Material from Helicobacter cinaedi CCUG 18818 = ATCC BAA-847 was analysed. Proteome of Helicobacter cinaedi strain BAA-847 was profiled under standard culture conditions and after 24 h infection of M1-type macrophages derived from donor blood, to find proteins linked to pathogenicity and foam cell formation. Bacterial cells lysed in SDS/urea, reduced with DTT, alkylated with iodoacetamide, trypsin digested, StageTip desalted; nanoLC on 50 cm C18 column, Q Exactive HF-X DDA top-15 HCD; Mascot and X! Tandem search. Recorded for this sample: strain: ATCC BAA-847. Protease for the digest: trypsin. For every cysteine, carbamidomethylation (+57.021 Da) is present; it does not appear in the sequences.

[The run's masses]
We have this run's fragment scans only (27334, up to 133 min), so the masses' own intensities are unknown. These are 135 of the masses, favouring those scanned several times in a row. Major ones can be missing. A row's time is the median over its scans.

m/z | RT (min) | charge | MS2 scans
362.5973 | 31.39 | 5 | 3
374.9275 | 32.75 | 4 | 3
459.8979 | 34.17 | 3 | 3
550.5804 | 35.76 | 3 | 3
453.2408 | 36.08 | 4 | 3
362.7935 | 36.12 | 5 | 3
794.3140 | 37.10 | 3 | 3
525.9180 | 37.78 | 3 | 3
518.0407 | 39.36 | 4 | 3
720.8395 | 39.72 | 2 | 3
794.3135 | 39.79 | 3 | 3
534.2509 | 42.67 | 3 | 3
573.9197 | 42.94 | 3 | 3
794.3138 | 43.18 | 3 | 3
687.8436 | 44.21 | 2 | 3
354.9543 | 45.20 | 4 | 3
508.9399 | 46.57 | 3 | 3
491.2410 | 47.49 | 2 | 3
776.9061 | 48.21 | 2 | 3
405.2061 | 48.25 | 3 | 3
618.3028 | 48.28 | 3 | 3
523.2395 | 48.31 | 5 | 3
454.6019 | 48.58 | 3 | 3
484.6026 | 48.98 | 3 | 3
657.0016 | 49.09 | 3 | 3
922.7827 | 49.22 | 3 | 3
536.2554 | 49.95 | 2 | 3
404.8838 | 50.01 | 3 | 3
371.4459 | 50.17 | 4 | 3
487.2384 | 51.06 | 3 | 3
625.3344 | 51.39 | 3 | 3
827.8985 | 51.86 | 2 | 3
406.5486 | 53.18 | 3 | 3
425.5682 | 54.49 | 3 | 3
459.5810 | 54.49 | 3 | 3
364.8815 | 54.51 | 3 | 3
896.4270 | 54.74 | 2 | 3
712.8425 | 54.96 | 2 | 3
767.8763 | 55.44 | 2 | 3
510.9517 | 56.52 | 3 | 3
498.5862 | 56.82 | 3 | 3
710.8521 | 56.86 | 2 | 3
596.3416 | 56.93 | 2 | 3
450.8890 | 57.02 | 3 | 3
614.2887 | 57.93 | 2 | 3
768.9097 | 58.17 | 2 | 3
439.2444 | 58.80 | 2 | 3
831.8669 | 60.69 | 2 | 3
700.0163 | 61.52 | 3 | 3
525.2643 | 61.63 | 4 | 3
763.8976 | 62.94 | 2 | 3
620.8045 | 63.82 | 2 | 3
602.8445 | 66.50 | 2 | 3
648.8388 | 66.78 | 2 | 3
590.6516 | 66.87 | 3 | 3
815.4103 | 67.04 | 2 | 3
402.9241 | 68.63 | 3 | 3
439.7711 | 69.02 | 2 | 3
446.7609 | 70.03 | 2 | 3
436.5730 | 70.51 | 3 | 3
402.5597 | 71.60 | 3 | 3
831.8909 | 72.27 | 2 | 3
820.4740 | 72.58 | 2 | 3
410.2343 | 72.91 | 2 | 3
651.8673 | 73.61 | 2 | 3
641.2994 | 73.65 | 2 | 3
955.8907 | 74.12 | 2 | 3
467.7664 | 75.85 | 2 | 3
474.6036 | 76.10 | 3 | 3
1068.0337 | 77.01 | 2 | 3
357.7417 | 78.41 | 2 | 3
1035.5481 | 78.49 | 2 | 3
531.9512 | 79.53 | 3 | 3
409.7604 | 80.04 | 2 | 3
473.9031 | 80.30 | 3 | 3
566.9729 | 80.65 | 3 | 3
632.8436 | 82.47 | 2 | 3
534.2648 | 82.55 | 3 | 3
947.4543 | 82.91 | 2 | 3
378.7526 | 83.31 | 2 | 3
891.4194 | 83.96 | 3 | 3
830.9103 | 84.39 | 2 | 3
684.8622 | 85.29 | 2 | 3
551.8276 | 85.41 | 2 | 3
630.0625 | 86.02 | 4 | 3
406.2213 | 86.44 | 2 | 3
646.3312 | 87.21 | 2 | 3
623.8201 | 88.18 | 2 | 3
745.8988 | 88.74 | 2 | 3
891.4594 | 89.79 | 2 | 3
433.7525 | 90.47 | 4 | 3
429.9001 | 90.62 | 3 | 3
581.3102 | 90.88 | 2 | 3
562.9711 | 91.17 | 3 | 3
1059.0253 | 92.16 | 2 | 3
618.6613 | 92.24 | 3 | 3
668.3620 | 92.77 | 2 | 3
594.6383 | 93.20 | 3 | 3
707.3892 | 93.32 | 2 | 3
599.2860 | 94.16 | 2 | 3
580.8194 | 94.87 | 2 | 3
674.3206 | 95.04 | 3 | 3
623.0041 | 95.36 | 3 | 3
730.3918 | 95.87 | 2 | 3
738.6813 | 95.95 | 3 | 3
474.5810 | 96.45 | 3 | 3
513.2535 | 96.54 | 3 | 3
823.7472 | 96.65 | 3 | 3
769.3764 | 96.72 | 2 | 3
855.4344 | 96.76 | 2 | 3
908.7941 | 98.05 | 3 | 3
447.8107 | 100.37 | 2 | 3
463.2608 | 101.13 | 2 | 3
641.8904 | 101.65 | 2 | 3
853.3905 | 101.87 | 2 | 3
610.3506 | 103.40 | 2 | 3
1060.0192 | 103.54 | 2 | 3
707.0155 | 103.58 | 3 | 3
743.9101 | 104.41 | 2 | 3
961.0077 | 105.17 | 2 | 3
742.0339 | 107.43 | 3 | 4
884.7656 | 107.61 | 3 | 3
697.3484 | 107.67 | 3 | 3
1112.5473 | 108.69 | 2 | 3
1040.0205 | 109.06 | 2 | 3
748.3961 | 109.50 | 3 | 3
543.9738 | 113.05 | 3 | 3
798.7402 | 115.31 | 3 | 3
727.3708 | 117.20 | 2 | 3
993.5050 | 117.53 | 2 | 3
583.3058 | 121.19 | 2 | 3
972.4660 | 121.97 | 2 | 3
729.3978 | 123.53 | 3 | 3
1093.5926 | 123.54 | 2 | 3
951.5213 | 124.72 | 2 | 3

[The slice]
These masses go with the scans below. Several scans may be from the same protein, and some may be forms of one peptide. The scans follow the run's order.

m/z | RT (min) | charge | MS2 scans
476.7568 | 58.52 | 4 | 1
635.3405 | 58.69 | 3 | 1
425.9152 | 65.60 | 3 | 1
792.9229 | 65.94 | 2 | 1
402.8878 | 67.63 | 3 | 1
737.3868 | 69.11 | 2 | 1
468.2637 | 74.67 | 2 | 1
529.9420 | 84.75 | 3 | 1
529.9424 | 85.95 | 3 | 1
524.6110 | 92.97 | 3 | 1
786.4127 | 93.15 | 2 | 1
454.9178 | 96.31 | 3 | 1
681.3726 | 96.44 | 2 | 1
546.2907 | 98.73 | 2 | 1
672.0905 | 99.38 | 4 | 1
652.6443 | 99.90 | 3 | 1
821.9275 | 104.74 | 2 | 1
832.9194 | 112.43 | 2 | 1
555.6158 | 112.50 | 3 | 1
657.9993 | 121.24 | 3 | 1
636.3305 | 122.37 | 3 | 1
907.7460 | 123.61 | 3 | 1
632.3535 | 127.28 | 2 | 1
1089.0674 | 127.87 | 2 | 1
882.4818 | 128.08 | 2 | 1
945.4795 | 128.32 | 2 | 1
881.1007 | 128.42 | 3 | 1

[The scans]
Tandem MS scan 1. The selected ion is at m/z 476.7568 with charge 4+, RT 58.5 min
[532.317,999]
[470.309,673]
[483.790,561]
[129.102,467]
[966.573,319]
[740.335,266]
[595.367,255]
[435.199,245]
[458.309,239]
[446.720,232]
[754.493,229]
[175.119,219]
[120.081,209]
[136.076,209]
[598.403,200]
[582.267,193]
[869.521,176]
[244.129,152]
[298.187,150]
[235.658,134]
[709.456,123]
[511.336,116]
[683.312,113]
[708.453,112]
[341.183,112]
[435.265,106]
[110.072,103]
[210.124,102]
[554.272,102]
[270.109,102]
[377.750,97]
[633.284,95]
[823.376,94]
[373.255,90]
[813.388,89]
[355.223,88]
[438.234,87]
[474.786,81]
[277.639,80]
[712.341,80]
Match: YRDFTGTPPDGVKPVVR
Confidence in the match: confident
Not ruled out: none in contention
Peak annotations: 175.119 y_1, 373.255 y_3, 470.309 y_4, 235.658 y_4++, 598.403 y_5, 754.493 y_7, 377.750 y_7++, 869.521 y_8, 435.265 y_8++, 966.573 y_9, 483.790 y_9++, 532.317 y_10++, 435.199 b_3, 582.267 b_4, 683.312 b_5, 740.335 b_6, 474.786 y_9-H2O++, 823.376 b_7-H2O, 554.272 a_4, 712.341 a_6, 270.109 internal PDG, 120.081 F immonium, 136.076 Y immonium
Likely co-fragmented peptide: SGVLHGLLR/2 at m/z 476.29, with 244.129 b_3, 458.309 y_4, 595.367 y_5, 708.453 y_6

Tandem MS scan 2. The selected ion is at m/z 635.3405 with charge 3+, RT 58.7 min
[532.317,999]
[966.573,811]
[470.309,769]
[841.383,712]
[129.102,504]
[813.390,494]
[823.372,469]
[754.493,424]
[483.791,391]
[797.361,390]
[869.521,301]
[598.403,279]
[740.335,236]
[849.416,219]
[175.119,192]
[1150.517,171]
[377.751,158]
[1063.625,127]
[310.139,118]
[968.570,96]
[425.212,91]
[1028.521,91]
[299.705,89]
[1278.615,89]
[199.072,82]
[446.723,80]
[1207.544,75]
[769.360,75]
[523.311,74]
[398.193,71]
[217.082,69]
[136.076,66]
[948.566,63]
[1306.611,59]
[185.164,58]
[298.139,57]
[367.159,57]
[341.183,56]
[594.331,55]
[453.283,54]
Same neutral mass as scan 1, at another charge and at about the same time. Shared peaks include that scan's y_4, y_5, y_7, y_7++, y_8, y_9, y_9++ and y_10++.
Match: YRDFTGTPPDGVKPVVR
Confidence in the match: confident
Not ruled out: none in contention
Peak annotations: 175.119 y_1, 470.309 y_4, 598.403 y_5, 299.705 y_5++, 754.493 y_7, 377.751 y_7++, 869.521 y_8, 966.573 y_9, 483.791 y_9++, 1063.625 y_10, 532.317 y_10++, 740.335 b_6, 841.383 b_7, 1150.517 b_10, 1207.544 b_11, 1306.611 b_12, 453.283 y_4-NH3, 948.566 y_9-H2O, 523.311 y_10-H2O++, 823.372 b_7-H2O, 813.390 a_7, 1278.615 a_12, 310.139 internal PPD, 367.159 internal PPDG, 136.076 Y immonium

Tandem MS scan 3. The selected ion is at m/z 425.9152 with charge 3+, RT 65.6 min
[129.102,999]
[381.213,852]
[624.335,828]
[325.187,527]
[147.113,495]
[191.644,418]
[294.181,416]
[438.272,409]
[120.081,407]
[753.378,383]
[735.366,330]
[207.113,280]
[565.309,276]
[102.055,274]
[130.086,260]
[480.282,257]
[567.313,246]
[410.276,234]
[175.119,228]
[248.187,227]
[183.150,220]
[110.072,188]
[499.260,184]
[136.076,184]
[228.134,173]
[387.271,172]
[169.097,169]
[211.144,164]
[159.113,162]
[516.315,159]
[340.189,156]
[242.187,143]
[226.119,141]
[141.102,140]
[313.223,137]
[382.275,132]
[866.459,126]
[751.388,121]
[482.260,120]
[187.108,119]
Match: IKAPLEGSVSFK
Confidence in the match: confident
Not ruled out: none in contention
Peak annotations: 147.113 y_1, 294.181 y_2, 381.213 y_3, 480.282 y_4, 567.313 y_5, 624.335 y_6, 753.378 y_7, 866.459 y_8, 482.260 y_9++, 242.187 b_2, 313.223 b_3, 410.276 b_4, 129.102 y_1-H2O, 130.086 y_1-NH3, 735.366 y_7-H2O, 141.102 internal AP-CO, 159.113 internal SV-CO, 169.097 internal AP, 183.150 internal PL-CO, 187.108 internal SV, 211.144 internal PL, 340.189 internal PLE, 102.055 E immonium, 120.081 F immonium

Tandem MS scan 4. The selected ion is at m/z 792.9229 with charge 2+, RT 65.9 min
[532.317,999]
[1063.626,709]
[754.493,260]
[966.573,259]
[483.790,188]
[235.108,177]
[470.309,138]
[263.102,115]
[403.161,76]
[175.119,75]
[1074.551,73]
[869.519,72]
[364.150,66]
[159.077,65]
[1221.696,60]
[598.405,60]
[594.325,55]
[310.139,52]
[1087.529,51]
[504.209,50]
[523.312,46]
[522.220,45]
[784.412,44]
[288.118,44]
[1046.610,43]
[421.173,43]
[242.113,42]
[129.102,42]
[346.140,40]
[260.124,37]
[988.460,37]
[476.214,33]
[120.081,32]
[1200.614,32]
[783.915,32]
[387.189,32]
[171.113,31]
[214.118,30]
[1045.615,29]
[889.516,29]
Compared with scan 1, the neutral mass is about 319.17 Da lighter. Shared peaks include that scan's y_1, y_4, y_5, y_7, y_8, y_9, y_9++ and y_10++. Shifted by that mass: that scan's b_4 to 263.102 (b_2 here), b_5 to 364.150 (b_3 here), b_6 to 421.173 (b_4 here).
Match: DFTGTPPDGVKPVVR
Confidence in the match: confident
Not ruled out: none in contention
Peak annotations: 175.119 y_1, 470.309 y_4, 598.405 y_5, 754.493 y_7, 869.519 y_8, 966.573 y_9, 483.790 y_9++, 1063.626 y_10, 532.317 y_10++, 1221.696 y_12, 263.102 b_2, 364.150 b_3, 421.173 b_4, 522.220 b_5, 1045.615 y_10-H2O, 523.312 y_10-H2O++, 346.140 b_3-H2O, 403.161 b_4-H2O, 504.209 b_5-H2O, 235.108 a_2, 783.915 parent-H2O++, 784.412 parent-NH3++, 159.077 internal TG, 242.113 internal TGT-H2O, 260.124 internal TGT, 310.139 internal PPD, 594.325 internal PPDGVK, 120.081 F immonium

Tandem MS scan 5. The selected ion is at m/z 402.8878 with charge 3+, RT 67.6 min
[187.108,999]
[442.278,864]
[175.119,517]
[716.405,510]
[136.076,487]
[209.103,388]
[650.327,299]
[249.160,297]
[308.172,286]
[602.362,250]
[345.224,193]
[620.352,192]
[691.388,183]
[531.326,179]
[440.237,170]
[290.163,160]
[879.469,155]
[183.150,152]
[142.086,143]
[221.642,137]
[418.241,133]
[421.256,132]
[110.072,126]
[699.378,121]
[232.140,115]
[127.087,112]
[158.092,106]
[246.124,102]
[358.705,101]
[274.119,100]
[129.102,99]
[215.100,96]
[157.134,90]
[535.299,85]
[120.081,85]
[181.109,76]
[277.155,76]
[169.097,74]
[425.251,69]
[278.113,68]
Match: DVLYNALKDR
Confidence in the match: confident
Not ruled out: none in contention
Peak annotations: 175.119 y_1, 418.241 y_3, 531.326 y_4, 602.362 y_5, 716.405 y_6, 358.705 y_6++, 879.469 y_7, 440.237 y_7++, 215.100 b_2, 158.092 y_1-NH3, 699.378 y_6-NH3, 187.108 a_2, 249.160 internal LY-CO, 277.155 internal LY, 278.113 internal YN, 136.076 Y immonium
Likely co-fragmented peptide: HAVINDLPLGR/3 at m/z 402.23, with 209.103 b_2, 232.140 y_2, 308.172 b_3, 345.224 y_3, 421.256 b_4, 442.278 y_4, 535.299 b_5, 650.327 b_6

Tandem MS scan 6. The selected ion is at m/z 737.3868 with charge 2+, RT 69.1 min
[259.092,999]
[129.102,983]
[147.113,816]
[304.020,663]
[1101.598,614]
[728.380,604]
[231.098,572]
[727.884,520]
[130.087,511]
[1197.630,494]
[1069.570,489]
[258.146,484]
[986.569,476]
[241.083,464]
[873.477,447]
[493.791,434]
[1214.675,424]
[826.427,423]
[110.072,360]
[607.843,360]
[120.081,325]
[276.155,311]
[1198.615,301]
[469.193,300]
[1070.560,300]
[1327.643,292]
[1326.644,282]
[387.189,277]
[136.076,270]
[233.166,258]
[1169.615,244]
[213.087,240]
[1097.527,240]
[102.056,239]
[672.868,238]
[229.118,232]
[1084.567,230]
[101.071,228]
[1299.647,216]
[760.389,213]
Match: EELDLLRAEQEK as its M+1 isotope
Confidence in the match: confident
Not ruled out: none in contention
Peak annotations: 147.113 y_1, 276.155 y_2, 760.389 y_6, 873.477 y_7, 986.569 y_8, 493.791 y_8++, 1101.598 y_9, 1214.675 y_10, 607.843 y_10++, 259.092 b_2, 1069.570 b_9, 1197.630 b_10, 1326.644 b_11, 129.102 y_1-H2O, 130.087 y_1-NH3, 258.146 y_2-H2O, 387.189 y_3-NH3, 1084.567 y_9-NH3, 241.083 b_2-H2O, 469.193 b_4-H2O, 102.056 a_1, 231.098 a_2, 1169.615 a_10, 727.884 parent-H2O++, 728.380 parent-NH3++, 229.118 internal LD, 101.071 Q immonium, 1327.643 b_11 isotope

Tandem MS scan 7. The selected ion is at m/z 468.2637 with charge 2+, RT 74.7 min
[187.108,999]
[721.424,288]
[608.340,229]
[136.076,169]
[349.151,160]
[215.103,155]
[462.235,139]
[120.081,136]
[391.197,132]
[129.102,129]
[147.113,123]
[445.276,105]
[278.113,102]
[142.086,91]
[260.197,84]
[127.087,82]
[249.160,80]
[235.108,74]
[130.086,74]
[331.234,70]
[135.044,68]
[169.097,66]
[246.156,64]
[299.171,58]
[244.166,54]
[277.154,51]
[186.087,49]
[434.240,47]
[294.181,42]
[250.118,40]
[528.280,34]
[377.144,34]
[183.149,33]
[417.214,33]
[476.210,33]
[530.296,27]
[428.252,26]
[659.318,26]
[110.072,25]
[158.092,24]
Against scan 5, the neutral mass is about 271.13 Da lighter. Recurring here: that scan's b_2. Shifted by that mass: scan 5's y_3 to 147.113 (y_1 here), y_4 to 260.197 (y_2 here), y_5 to 331.234 (y_3 here), y_6 to 445.276 (y_4 here), y_7 to 608.340 (y_5 here).
Match: DVLYNALK
Confidence in the match: confident
Not ruled out: none in contention
Peak annotations: 147.113 y_1, 260.197 y_2, 331.234 y_3, 445.276 y_4, 608.340 y_5, 721.424 y_6, 215.103 b_2, 129.102 y_1-H2O, 130.086 y_1-NH3, 428.252 y_4-NH3, 187.108 a_2, 158.092 internal NA-CO, 186.087 internal NA, 249.160 internal LY-CO, 250.118 internal YN-CO, 277.154 internal LY, 278.113 internal YN, 299.171 internal NAL, 349.151 internal YNA, 391.197 internal LYN, 462.235 internal LYNA, 136.076 Y immonium

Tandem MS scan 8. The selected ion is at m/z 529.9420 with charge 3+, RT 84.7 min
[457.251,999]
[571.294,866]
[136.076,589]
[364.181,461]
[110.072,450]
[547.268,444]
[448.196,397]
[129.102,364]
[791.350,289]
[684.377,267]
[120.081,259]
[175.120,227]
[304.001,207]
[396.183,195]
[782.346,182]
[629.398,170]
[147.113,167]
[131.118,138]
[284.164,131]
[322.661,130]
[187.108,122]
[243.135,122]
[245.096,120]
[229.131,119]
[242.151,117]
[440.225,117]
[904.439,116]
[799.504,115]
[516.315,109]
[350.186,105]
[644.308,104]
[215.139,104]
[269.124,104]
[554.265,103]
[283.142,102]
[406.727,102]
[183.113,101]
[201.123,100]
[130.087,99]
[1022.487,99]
Match: FYHVPM[Oxidation]ILNPQGR
Confidence in the match: confident
Not ruled out: none in contention
Peak annotations: 175.120 y_1, 457.251 y_4, 229.131 y_4++, 571.294 y_5, 684.377 y_6, 448.196 b_3, 547.268 b_4, 644.308 b_5, 322.661 b_5++, 791.350 b_6, 396.183 b_6++, 904.439 b_7, 440.225 y_4-NH3, 554.265 y_5-NH3, 283.142 a_2, 245.096 internal PM[Oxidation], 110.072 H immonium, 120.081 F immonium, 136.076 Y immonium

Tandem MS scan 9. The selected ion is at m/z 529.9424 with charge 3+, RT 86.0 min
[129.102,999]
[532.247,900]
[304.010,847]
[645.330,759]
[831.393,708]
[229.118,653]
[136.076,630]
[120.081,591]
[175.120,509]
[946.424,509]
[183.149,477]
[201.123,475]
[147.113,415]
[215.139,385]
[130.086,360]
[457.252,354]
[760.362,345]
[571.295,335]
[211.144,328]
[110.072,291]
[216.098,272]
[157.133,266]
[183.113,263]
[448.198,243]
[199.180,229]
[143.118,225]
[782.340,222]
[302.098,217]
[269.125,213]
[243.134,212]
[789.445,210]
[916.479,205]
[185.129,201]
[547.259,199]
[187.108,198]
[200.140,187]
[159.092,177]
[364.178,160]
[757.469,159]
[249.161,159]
The same precursor as scan 8. The peaks in common include scan 8's b_3, y_1, y_4 and y_5.
Match: FYHVPM[Oxidation]ILNPQGR
Confidence in the match: probable
Not ruled out: none in contention
Peak annotations: 175.120 y_1, 457.252 y_4, 571.295 y_5, 448.198 b_3, 110.072 H immonium, 120.081 F immonium, 136.076 Y immonium

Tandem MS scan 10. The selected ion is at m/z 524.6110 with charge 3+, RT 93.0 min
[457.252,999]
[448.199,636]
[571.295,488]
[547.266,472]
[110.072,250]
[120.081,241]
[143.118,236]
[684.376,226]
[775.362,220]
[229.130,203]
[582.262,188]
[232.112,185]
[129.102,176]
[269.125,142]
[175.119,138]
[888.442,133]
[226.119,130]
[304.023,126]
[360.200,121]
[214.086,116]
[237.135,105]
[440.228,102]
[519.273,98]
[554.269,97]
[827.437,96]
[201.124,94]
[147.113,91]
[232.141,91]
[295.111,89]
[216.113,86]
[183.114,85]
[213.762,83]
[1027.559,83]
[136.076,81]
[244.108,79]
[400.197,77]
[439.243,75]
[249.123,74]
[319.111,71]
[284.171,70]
Against scan 8, the neutral mass is about 15.99 Da lighter. The peaks in common include scan 8's b_3, b_4, y_1, y_4, y_4++, y_5 and y_6. Moved by the same mass: that scan's b_6 to 775.362, b_7 to 888.442.
Match: FYHVPMILNPQGR
Confidence in the match: confident
Not ruled out: none in contention
Peak annotations: 175.119 y_1, 232.141 y_2, 360.200 y_3, 457.252 y_4, 229.130 y_4++, 571.295 y_5, 684.376 y_6, 448.199 b_3, 547.266 b_4, 775.362 b_6, 888.442 b_7, 439.243 y_4-H2O, 440.228 y_4-NH3, 554.269 y_5-NH3, 519.273 a_4, 226.119 internal PQ, 237.135 internal HV, 400.197 internal YHV, 110.072 H immonium, 120.081 F immonium, 136.076 Y immonium

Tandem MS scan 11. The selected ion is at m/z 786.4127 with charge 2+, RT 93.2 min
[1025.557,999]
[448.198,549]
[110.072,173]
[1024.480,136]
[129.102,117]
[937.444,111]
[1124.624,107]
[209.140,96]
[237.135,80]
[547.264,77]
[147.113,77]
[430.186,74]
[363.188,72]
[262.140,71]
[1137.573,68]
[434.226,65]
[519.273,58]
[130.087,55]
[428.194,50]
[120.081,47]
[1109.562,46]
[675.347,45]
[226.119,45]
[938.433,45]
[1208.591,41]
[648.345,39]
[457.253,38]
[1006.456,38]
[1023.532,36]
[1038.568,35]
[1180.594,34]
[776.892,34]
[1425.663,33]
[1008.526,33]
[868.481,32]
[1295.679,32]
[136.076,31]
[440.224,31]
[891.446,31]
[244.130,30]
The same neutral mass as scan 10, in a different charge state and at about the same time. The peaks in common include that scan's b_3, b_4 and y_4.
Match: FYHVPMILNPQGR
Confidence in the match: probable
Not ruled out: none in contention
Peak annotations: 457.253 y_4, 1025.557 y_9, 1124.624 y_10, 448.198 b_3, 547.264 b_4, 440.224 y_4-NH3, 1008.526 y_9-NH3, 430.186 b_3-H2O, 519.273 a_4, 209.140 internal HV-CO, 226.119 internal PQ, 237.135 internal HV, 110.072 H immonium, 120.081 F immonium, 136.076 Y immonium
Likely co-fragmented peptide: RFELEFDSIATDK/2 at m/z 785.89, with 147.113 y_1, 262.140 y_2, 363.188 y_3, 434.226 y_4, 675.347 b_5, 937.444 b_7, 1024.480 b_8, 1208.591 b_10

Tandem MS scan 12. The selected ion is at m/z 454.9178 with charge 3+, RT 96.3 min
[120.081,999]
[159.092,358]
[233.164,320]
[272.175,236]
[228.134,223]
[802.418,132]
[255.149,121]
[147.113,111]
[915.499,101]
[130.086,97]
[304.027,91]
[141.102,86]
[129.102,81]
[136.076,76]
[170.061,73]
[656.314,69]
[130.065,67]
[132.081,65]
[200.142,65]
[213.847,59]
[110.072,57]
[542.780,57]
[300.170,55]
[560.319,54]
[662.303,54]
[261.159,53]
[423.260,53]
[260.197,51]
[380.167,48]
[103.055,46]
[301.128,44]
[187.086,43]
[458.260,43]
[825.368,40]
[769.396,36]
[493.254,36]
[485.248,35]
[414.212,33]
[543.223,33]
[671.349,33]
Match: FLWLNQHYLK as its M+1 isotope
Confidence in the match: confident
Not ruled out: none in contention
Peak annotations: 147.113 y_1, 260.197 y_2, 423.260 y_3, 915.499 y_7, 458.260 y_7++, 261.159 b_2, 560.319 b_4, 802.418 b_6, 129.102 y_1-H2O, 130.086 y_1-NH3, 671.349 y_5-NH3, 542.780 b_8-H2O++, 233.164 a_2, 228.134 internal LN, 272.175 internal LW-CO, 300.170 internal LW, 301.128 internal HY, 380.167 internal NQH, 414.212 internal WLN, 493.254 internal LNQH, 110.072 H immonium, 120.081 F immonium, 136.076 Y immonium, 159.092 W immonium

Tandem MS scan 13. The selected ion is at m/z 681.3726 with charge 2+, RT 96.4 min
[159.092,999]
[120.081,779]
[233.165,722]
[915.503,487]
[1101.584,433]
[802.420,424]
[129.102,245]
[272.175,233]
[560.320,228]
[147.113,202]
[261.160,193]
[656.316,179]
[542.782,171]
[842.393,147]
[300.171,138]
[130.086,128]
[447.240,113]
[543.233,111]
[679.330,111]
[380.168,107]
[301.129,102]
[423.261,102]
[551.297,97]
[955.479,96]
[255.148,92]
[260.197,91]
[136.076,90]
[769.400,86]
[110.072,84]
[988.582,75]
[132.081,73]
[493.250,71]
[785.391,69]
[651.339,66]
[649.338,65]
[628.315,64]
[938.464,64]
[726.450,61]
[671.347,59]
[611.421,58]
Match: FLWLNQHYLK
Confidence in the match: confident
Not ruled out: none in contention
Peak annotations: 147.113 y_1, 260.197 y_2, 423.261 y_3, 915.503 y_7, 1101.584 y_8, 551.297 y_8++, 261.160 b_2, 447.240 b_3, 560.320 b_4, 802.420 b_6, 129.102 y_1-H2O, 130.086 y_1-NH3, 671.347 y_5-NH3, 785.391 b_6-NH3, 233.165 a_2, 272.175 internal LW-CO, 300.171 internal LW, 301.129 internal HY, 380.168 internal NQH, 493.250 internal LNQH, 543.233 internal NQHY, 110.072 H immonium, 120.081 F immonium, 136.076 Y immonium, 159.092 W immonium

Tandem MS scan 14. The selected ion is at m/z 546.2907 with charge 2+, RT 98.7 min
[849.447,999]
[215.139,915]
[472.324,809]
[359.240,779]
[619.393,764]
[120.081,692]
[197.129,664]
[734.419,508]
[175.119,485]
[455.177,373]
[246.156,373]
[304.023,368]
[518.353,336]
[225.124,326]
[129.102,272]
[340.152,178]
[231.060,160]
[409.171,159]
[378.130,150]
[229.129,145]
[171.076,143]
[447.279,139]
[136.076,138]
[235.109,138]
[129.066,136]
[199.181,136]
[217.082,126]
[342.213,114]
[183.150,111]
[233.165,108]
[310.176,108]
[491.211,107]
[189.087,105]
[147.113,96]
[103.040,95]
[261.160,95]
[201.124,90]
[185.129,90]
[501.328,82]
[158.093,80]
Match: ELDDFIIAR
Confidence in the match: confident
Not ruled out: none in contention
Peak annotations: 175.119 y_1, 246.156 y_2, 359.240 y_3, 472.324 y_4, 619.393 y_5, 734.419 y_6, 849.447 y_7, 158.093 y_1-NH3, 229.129 y_2-NH3, 342.213 y_3-NH3, 225.124 b_2-H2O, 340.152 b_3-H2O, 455.177 b_4-H2O, 215.139 a_2, 185.129 internal IA, 231.060 internal DD, 233.165 internal FI-CO, 261.160 internal FI, 378.130 internal DDF, 491.211 internal LDDF, 120.081 F immonium

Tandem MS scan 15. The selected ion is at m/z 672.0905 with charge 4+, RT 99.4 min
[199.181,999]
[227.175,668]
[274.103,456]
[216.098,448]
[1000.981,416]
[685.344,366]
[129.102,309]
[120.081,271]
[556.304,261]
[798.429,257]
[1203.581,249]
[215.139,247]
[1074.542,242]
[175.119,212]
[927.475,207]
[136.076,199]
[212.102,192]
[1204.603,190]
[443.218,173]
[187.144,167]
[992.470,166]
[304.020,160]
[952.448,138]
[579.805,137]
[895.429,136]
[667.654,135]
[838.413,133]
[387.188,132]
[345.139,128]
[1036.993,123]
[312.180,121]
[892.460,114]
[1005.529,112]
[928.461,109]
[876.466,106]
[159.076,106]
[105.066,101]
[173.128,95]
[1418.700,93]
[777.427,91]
Match: LLITGDAPNNGAESKEFEIELMHR as its M+1 isotope
Confidence in the match: probable
Not ruled out: none in contention
Peak annotations: 175.119 y_1, 312.180 y_2, 443.218 y_3, 556.304 y_4, 685.344 y_5, 798.429 y_6, 927.475 y_7, 1074.542 y_8, 1203.581 y_9, 1418.700 y_11, 838.413 y_14++, 895.429 y_15++, 952.448 y_16++, 1000.981 y_17++, 667.654 y_17+++, 227.175 b_2, 992.470 y_17-NH3++, 199.181 a_2, 159.076 internal TG, 187.144 internal IT-CO, 212.102 internal PN, 215.139 internal IT, 274.103 internal TGD, 345.139 internal TGDA, 387.188 internal ITGD, 120.081 F immonium

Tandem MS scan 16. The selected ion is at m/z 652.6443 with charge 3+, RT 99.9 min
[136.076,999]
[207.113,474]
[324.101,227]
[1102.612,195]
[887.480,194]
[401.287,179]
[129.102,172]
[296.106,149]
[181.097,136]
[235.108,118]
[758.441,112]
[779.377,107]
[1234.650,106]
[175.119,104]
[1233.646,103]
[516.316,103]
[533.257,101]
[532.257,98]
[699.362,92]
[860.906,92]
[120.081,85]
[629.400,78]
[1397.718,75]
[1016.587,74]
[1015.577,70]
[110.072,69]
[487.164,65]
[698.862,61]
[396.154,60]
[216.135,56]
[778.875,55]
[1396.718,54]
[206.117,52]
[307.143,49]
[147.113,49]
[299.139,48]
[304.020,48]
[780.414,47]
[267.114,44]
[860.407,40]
Match: AYYCYMSKEELDLLR as its M+2 isotope
Confidence in the match: confident
Not ruled out: none in contention
Peak annotations: 175.119 y_1, 401.287 y_3, 516.316 y_4, 629.400 y_5, 758.441 y_6, 887.480 y_7, 1015.577 y_8, 1102.612 y_9, 1233.646 y_10, 1396.718 y_11, 698.862 y_11++, 778.875 y_12++, 860.407 y_13++, 235.108 b_2, 207.113 a_2, 216.135 internal SK, 296.106 internal YC-CO, 324.101 internal YC, 487.164 internal YYC, 136.076 Y immonium, 699.362 y_11++ isotope, 779.377 y_12++ isotope, 860.906 y_13++ isotope, 1016.587 y_8 isotope, 1234.650 y_10 isotope, 1397.718 y_11 isotope

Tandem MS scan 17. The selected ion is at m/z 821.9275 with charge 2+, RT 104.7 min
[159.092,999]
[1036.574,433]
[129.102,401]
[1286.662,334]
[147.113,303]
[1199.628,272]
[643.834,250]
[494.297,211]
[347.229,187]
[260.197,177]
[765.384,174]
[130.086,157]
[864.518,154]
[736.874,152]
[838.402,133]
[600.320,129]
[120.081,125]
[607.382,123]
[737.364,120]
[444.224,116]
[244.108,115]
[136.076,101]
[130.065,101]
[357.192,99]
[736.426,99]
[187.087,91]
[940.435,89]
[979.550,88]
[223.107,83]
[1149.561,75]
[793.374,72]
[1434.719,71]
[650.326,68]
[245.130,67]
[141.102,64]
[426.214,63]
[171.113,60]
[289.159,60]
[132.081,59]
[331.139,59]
Match: LGWSYGDKEIFSLK
Confidence in the match: confident
Not ruled out: none in contention
Peak annotations: 147.113 y_1, 260.197 y_2, 347.229 y_3, 494.297 y_4, 607.382 y_5, 736.426 y_6, 864.518 y_7, 979.550 y_8, 1036.574 y_9, 1199.628 y_10, 600.320 y_10++, 1286.662 y_11, 643.834 y_11++, 736.874 y_12++, 765.384 y_13++, 171.113 b_2, 357.192 b_3, 444.224 b_4, 1149.561 b_10, 129.102 y_1-H2O, 130.086 y_1-NH3, 426.214 b_4-H2O, 244.108 internal GW, 331.139 internal GWS, 120.081 F immonium, 136.076 Y immonium, 159.092 W immonium

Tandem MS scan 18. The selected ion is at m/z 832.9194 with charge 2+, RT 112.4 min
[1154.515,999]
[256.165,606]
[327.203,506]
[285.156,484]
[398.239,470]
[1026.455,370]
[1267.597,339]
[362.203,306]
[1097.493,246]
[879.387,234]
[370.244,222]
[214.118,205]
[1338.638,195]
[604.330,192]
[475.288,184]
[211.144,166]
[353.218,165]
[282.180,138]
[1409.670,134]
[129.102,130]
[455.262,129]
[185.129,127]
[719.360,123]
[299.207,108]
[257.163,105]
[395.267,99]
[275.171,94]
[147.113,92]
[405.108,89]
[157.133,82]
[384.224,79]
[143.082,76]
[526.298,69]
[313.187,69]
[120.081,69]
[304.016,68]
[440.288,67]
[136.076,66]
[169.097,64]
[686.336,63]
Match: AAIAALGAFCDELSGAK
Confidence in the match: confident
Not ruled out: none in contention
Peak annotations: 147.113 y_1, 275.171 y_3, 362.203 y_4, 475.288 y_5, 604.330 y_6, 719.360 y_7, 879.387 y_8, 1026.455 y_9, 1097.493 y_10, 1154.515 y_11, 1267.597 y_12, 1338.638 y_13, 1409.670 y_14, 143.082 b_2, 256.165 b_3, 327.203 b_4, 398.239 b_5, 129.102 y_1-H2O, 257.163 y_3-H2O, 299.207 a_4, 370.244 a_5, 157.133 internal AI-CO, 185.129 internal AI, 313.187 internal AALG, 405.108 internal CDE, 120.081 F immonium

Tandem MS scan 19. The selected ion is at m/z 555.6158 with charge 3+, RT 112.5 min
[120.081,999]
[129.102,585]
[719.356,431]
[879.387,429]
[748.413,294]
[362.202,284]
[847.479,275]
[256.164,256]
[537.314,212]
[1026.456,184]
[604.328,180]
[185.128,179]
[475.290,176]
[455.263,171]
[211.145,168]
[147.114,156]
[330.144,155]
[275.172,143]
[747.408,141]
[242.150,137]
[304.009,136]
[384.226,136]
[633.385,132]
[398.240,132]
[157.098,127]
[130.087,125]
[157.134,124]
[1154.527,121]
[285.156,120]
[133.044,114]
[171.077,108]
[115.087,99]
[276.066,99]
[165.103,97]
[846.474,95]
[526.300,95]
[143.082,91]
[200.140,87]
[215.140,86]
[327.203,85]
Same neutral mass as scan 18, at another charge and at about the same time. Shared peaks include scan 18's y_3, y_4, y_5, y_6, y_7, y_8, y_9 and y_11.
Match: AAIAALGAFCDELSGAK
Confidence in the match: confident
Not ruled out: none in contention
Peak annotations: 147.114 y_1, 275.172 y_3, 362.202 y_4, 475.290 y_5, 604.328 y_6, 719.356 y_7, 879.387 y_8, 1026.456 y_9, 1154.527 y_11, 143.082 b_2, 256.164 b_3, 327.203 b_4, 398.240 b_5, 129.102 y_1-H2O, 130.087 y_1-NH3, 200.140 y_2-H2O, 115.087 a_2, 157.134 internal AI-CO, 185.128 internal AI, 242.150 internal ALG, 276.066 internal CD, 120.081 F immonium, 133.044 C(cam) immonium

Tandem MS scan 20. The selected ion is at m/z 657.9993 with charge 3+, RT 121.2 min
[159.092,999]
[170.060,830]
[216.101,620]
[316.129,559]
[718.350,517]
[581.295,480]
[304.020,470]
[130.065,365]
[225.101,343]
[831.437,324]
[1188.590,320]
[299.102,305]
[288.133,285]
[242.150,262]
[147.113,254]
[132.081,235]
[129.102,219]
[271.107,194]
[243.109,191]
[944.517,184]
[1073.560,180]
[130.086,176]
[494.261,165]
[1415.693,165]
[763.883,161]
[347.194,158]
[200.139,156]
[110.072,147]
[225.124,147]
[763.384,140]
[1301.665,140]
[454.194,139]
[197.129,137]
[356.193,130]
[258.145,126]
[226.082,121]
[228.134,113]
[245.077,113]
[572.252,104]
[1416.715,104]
Match: WEIQNLDELLHSFAEK
Confidence in the match: confident
Not ruled out: none in contention
Peak annotations: 147.113 y_1, 347.194 y_3, 494.261 y_4, 581.295 y_5, 718.350 y_6, 831.437 y_7, 944.517 y_8, 1073.560 y_9, 1188.590 y_10, 1301.665 y_11, 1415.693 y_12, 316.129 b_2, 129.102 y_1-H2O, 130.086 y_1-NH3, 258.145 y_2-H2O, 763.384 y_13-H2O++, 763.883 y_13-NH3++, 288.133 a_2, 200.139 internal NL-CO, 228.134 internal NL, 242.150 internal IQ, 243.109 internal QN, 245.077 internal DE, 356.193 internal IQN, 110.072 H immonium, 159.092 W immonium

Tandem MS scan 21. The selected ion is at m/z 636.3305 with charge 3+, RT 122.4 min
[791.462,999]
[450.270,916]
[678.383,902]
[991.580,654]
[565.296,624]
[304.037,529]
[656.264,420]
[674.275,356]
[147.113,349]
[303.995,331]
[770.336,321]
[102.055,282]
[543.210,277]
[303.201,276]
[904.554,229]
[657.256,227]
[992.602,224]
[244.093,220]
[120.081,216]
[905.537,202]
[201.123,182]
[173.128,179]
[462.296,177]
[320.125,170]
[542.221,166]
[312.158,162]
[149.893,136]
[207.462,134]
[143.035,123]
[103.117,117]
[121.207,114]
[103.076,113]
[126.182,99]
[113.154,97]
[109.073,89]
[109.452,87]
Match: QTSNENLESLLLDFGVK
Confidence in the match: confident
Not ruled out: none in contention
Peak annotations: 147.113 y_1, 303.201 y_3, 450.270 y_4, 565.296 y_5, 678.383 y_6, 791.462 y_7, 904.554 y_8, 991.580 y_9, 674.275 b_6, 542.221 b_5-H2O, 543.210 b_5-NH3, 656.264 b_6-H2O, 657.256 b_6-NH3, 770.336 b_7-NH3, 173.128 internal SL-CO, 201.123 internal SL, 244.093 internal NE, 320.125 internal DFG, 102.055 E immonium, 120.081 F immonium

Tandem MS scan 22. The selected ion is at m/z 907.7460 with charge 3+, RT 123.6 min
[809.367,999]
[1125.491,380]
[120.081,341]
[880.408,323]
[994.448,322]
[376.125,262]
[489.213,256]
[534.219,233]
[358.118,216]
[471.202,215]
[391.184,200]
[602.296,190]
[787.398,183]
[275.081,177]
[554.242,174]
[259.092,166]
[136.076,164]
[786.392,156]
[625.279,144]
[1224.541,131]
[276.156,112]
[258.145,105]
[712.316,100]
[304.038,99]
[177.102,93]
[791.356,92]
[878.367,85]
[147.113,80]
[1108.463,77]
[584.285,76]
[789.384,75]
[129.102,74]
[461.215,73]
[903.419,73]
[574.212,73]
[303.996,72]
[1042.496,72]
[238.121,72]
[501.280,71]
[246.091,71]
Match: CNTLISFAQGFEEVMNAPSAYDEK
Confidence in the match: confident
Not ruled out: none in contention
Peak annotations: 147.113 y_1, 276.156 y_2, 391.184 y_3, 554.242 y_4, 625.279 y_5, 712.316 y_6, 809.367 y_7, 880.408 y_8, 994.448 y_9, 1125.491 y_10, 1224.541 y_11, 275.081 b_2, 376.125 b_3, 489.213 b_4, 602.296 b_5, 129.102 y_1-H2O, 258.145 y_2-H2O, 791.356 y_7-H2O, 1108.463 y_10-NH3, 358.118 b_3-H2O, 471.202 b_4-H2O, 584.285 b_5-H2O, 461.215 a_4, 246.091 internal MN, 259.092 internal EE, 534.219 internal PSAYD, 120.081 F immonium, 136.076 Y immonium

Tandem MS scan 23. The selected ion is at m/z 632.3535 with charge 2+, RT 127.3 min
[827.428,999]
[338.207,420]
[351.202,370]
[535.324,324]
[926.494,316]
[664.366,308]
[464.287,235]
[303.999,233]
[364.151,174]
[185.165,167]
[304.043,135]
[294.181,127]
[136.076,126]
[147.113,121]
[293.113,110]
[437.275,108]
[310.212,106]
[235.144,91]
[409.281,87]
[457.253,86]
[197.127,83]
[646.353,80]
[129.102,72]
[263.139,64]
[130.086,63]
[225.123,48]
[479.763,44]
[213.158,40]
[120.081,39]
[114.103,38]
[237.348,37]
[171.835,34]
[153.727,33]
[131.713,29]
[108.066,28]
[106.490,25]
Match: [Gln->pyro-Glu]-QIIVYEALGFK
Confidence in the match: confident
Not ruled out: none in contention
Peak annotations: 147.113 y_1, 294.181 y_2, 351.202 y_3, 464.287 y_4, 535.324 y_5, 664.366 y_6, 827.428 y_7, 926.494 y_8, 225.123 b_2, 338.207 b_3, 437.275 b_4, 129.102 y_1-H2O, 130.086 y_1-NH3, 646.353 y_6-H2O, 197.127 a_2, 310.212 a_3, 409.281 a_4, 185.165 internal IV-CO, 213.158 internal IV, 235.144 internal VY-CO, 263.139 internal VY, 293.113 internal YE, 364.151 internal YEA, 120.081 F immonium, 136.076 Y immonium

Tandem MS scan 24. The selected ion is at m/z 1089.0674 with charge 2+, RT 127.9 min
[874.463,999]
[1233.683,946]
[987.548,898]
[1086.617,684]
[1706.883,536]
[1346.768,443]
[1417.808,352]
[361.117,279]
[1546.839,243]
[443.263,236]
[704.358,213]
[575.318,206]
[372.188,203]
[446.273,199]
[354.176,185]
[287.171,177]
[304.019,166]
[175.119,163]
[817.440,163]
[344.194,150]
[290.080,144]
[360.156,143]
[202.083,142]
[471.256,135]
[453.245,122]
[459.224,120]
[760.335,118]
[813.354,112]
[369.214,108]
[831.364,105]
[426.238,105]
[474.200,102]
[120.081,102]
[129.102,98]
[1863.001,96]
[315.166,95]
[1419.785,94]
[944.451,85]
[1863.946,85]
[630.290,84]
Match: SGGIGVCEALFVLGLEESLAR
Confidence in the match: confident
Not ruled out: none in contention
Peak annotations: 175.119 y_1, 446.273 y_4, 575.318 y_5, 704.358 y_6, 817.440 y_7, 874.463 y_8, 987.548 y_9, 1086.617 y_10, 1233.683 y_11, 1346.768 y_12, 1417.808 y_13, 1546.839 y_14, 1706.883 y_15, 202.083 b_3, 315.166 b_4, 372.188 b_5, 471.256 b_6, 760.335 b_8, 831.364 b_9, 944.451 b_10, 354.176 b_5-H2O, 453.245 b_6-H2O, 813.354 b_9-H2O, 287.171 a_4, 344.194 a_5, 443.263 a_6, 290.080 internal CE, 361.117 internal CEA, 474.200 internal CEAL, 120.081 F immonium

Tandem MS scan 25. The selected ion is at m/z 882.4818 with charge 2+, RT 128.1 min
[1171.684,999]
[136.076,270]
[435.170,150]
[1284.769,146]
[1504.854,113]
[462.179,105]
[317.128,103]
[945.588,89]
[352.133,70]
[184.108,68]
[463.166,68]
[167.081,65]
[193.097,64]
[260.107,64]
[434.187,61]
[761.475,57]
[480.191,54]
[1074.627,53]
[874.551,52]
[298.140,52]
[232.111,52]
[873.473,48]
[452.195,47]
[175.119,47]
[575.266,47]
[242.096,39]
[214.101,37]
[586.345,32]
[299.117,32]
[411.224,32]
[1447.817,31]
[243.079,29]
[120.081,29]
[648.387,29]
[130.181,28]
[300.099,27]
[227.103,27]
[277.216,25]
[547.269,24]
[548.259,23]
Match: QMGYLPEAILNFLVR
Confidence in the match: confident
Not ruled out: none in contention
Peak annotations: 175.119 y_1, 648.387 y_5, 761.475 y_6, 874.551 y_7, 945.588 y_8, 1074.627 y_9, 1171.684 y_10, 586.345 y_10++, 1284.769 y_11, 1504.854 y_13, 260.107 b_2, 317.128 b_3, 480.191 b_4, 242.096 b_2-H2O, 243.079 b_2-NH3, 299.117 b_3-H2O, 300.099 b_3-NH3, 462.179 b_4-H2O, 463.166 b_4-NH3, 575.266 b_5-H2O, 232.111 a_2, 452.195 a_4, 873.473 parent-H2O++, 227.103 internal PE, 298.140 internal PEA, 352.133 internal MGY, 411.224 internal LPEA, 120.081 F immonium, 136.076 Y immonium

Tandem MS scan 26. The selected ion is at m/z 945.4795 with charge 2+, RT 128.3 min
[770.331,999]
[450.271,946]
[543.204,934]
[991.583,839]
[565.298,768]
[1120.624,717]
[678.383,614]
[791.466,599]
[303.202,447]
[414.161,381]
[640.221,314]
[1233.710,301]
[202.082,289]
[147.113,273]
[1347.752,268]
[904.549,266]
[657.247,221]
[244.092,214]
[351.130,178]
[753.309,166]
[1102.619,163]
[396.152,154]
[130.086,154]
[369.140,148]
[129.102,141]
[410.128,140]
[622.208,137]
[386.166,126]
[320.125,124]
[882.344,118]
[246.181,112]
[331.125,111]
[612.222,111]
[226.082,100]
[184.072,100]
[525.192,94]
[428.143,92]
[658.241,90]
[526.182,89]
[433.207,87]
Against scan 21, this peptide measures about 17.03 Da lighter. The peaks in common include scan 21's y_1, y_3, y_4, y_5, y_6, y_7, y_8 and y_9. Moved by the same mass: that scan's b_6 to 657.247.
Match: [Gln->pyro-Glu]-QTSNENLESLLLDFGVK
Confidence in the match: confident
Not ruled out: none in contention
Peak annotations: 147.113 y_1, 246.181 y_2, 303.202 y_3, 450.271 y_4, 565.298 y_5, 678.383 y_6, 791.466 y_7, 904.549 y_8, 991.583 y_9, 1120.624 y_10, 1233.710 y_11, 1347.752 y_12, 414.161 b_4, 543.204 b_5, 657.247 b_6, 770.331 b_7, 129.102 y_1-H2O, 130.086 y_1-NH3, 1102.619 y_10-H2O, 396.152 b_4-H2O, 525.192 b_5-H2O, 526.182 b_5-NH3, 640.221 b_6-NH3, 753.309 b_7-NH3, 882.344 b_8-NH3, 386.166 a_4, 184.072 internal SN-H2O, 202.082 internal SN, 226.082 internal NE-H2O, 244.092 internal NE, 320.125 internal DFG, 331.125 internal SNE, 433.207 internal LDFG

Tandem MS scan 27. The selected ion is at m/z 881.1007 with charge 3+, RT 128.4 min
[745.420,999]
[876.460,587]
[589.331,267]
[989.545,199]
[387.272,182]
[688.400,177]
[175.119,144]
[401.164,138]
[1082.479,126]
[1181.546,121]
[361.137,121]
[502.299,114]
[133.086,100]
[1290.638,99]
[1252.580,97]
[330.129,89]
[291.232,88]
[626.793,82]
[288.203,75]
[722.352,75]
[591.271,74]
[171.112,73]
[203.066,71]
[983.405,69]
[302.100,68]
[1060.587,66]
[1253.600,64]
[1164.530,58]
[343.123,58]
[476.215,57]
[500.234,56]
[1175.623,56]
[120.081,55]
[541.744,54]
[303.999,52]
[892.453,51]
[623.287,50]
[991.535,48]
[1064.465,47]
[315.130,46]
Match: SDGTPTYNFVVAVDDALMGVSDVIR
Confidence in the match: confident
Not ruled out: none in contention
Peak annotations: 175.119 y_1, 288.203 y_2, 387.272 y_3, 502.299 y_4, 589.331 y_5, 688.400 y_6, 745.420 y_7, 876.460 y_8, 989.545 y_9, 1060.587 y_10, 1290.638 y_12, 203.066 b_2, 361.137 b_4, 983.405 b_9, 1082.479 b_10, 1181.546 b_11, 1252.580 b_12, 343.123 b_4-H2O, 1064.465 b_10-H2O, 1164.530 b_11-NH3, 171.112 internal VA, 302.100 internal DDA, 330.129 internal VDD, 401.164 internal AVDD, 476.215 internal PTYN, 623.287 internal PTYNF, 722.352 internal PTYNFV, 120.081 F immonium

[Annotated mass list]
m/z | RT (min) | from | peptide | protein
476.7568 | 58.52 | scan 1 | YRDFTGTPPDGVKPVVR | gltX
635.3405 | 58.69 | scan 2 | YRDFTGTPPDGVKPVVR | gltX
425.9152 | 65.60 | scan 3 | IKAPLEGSVSFK | gltX
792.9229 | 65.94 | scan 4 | DFTGTPPDGVKPVVR | gltX
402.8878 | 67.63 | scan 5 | DVLYNALKDR | gltX
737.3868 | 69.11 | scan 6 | EELDLLRAEQEK as its M+1 isotope | gltX
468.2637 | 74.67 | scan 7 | DVLYNALK | gltX
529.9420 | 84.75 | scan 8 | FYHVPM[Oxidation]ILNPQGR | gltX
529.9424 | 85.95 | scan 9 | FYHVPM[Oxidation]ILNPQGR | gltX
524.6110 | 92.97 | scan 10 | FYHVPMILNPQGR | gltX
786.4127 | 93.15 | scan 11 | FYHVPMILNPQGR | gltX
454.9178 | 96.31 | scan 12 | FLWLNQHYLK as its M+1 isotope | gltX
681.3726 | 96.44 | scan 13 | FLWLNQHYLK | gltX
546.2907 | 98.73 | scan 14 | ELDDFIIAR | gltX
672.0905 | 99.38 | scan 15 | LLITGDAPNNGAESKEFEIELMHR as its M+1 isotope | gltA
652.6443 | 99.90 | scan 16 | AYYCYMSKEELDLLR as its M+2 isotope | gltX
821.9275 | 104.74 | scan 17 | LGWSYGDKEIFSLK | gltX
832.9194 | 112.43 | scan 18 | AAIAALGAFCDELSGAK | gltX
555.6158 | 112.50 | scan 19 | AAIAALGAFCDELSGAK | gltX
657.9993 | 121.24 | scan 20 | WEIQNLDELLHSFAEK | gltX
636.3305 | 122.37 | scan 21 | QTSNENLESLLLDFGVK | gltX
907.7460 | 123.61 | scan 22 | CNTLISFAQGFEEVMNAPSAYDEK | gltX
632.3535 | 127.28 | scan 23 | [Gln->pyro-Glu]-QIIVYEALGFK | gltX
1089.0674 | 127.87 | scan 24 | SGGIGVCEALFVLGLEESLAR | gltX
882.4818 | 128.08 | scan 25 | QMGYLPEAILNFLVR | gltX
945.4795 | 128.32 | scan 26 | [Gln->pyro-Glu]-QTSNENLESLLLDFGVK | gltX
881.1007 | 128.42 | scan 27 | SDGTPTYNFVVAVDDALMGVSDVIR | gltX

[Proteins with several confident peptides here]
- Scans 1, 2, 3, 4, 5, 6, 7, 8, 9, 10, 11, 12, 13, 14, 16, 17, 18, 19, 20, 21, 22, 23, 24, 25, 26 and 27: 19 peptides of Glutamate--tRNA ligase (gltX, A0AAI8QFC2). These scans cover residues 96-115, 126-154, 167-200, 211-221, 225-237, 253-281, 304-330, 338-371, 379-411 and 431-451 of its 460 residues.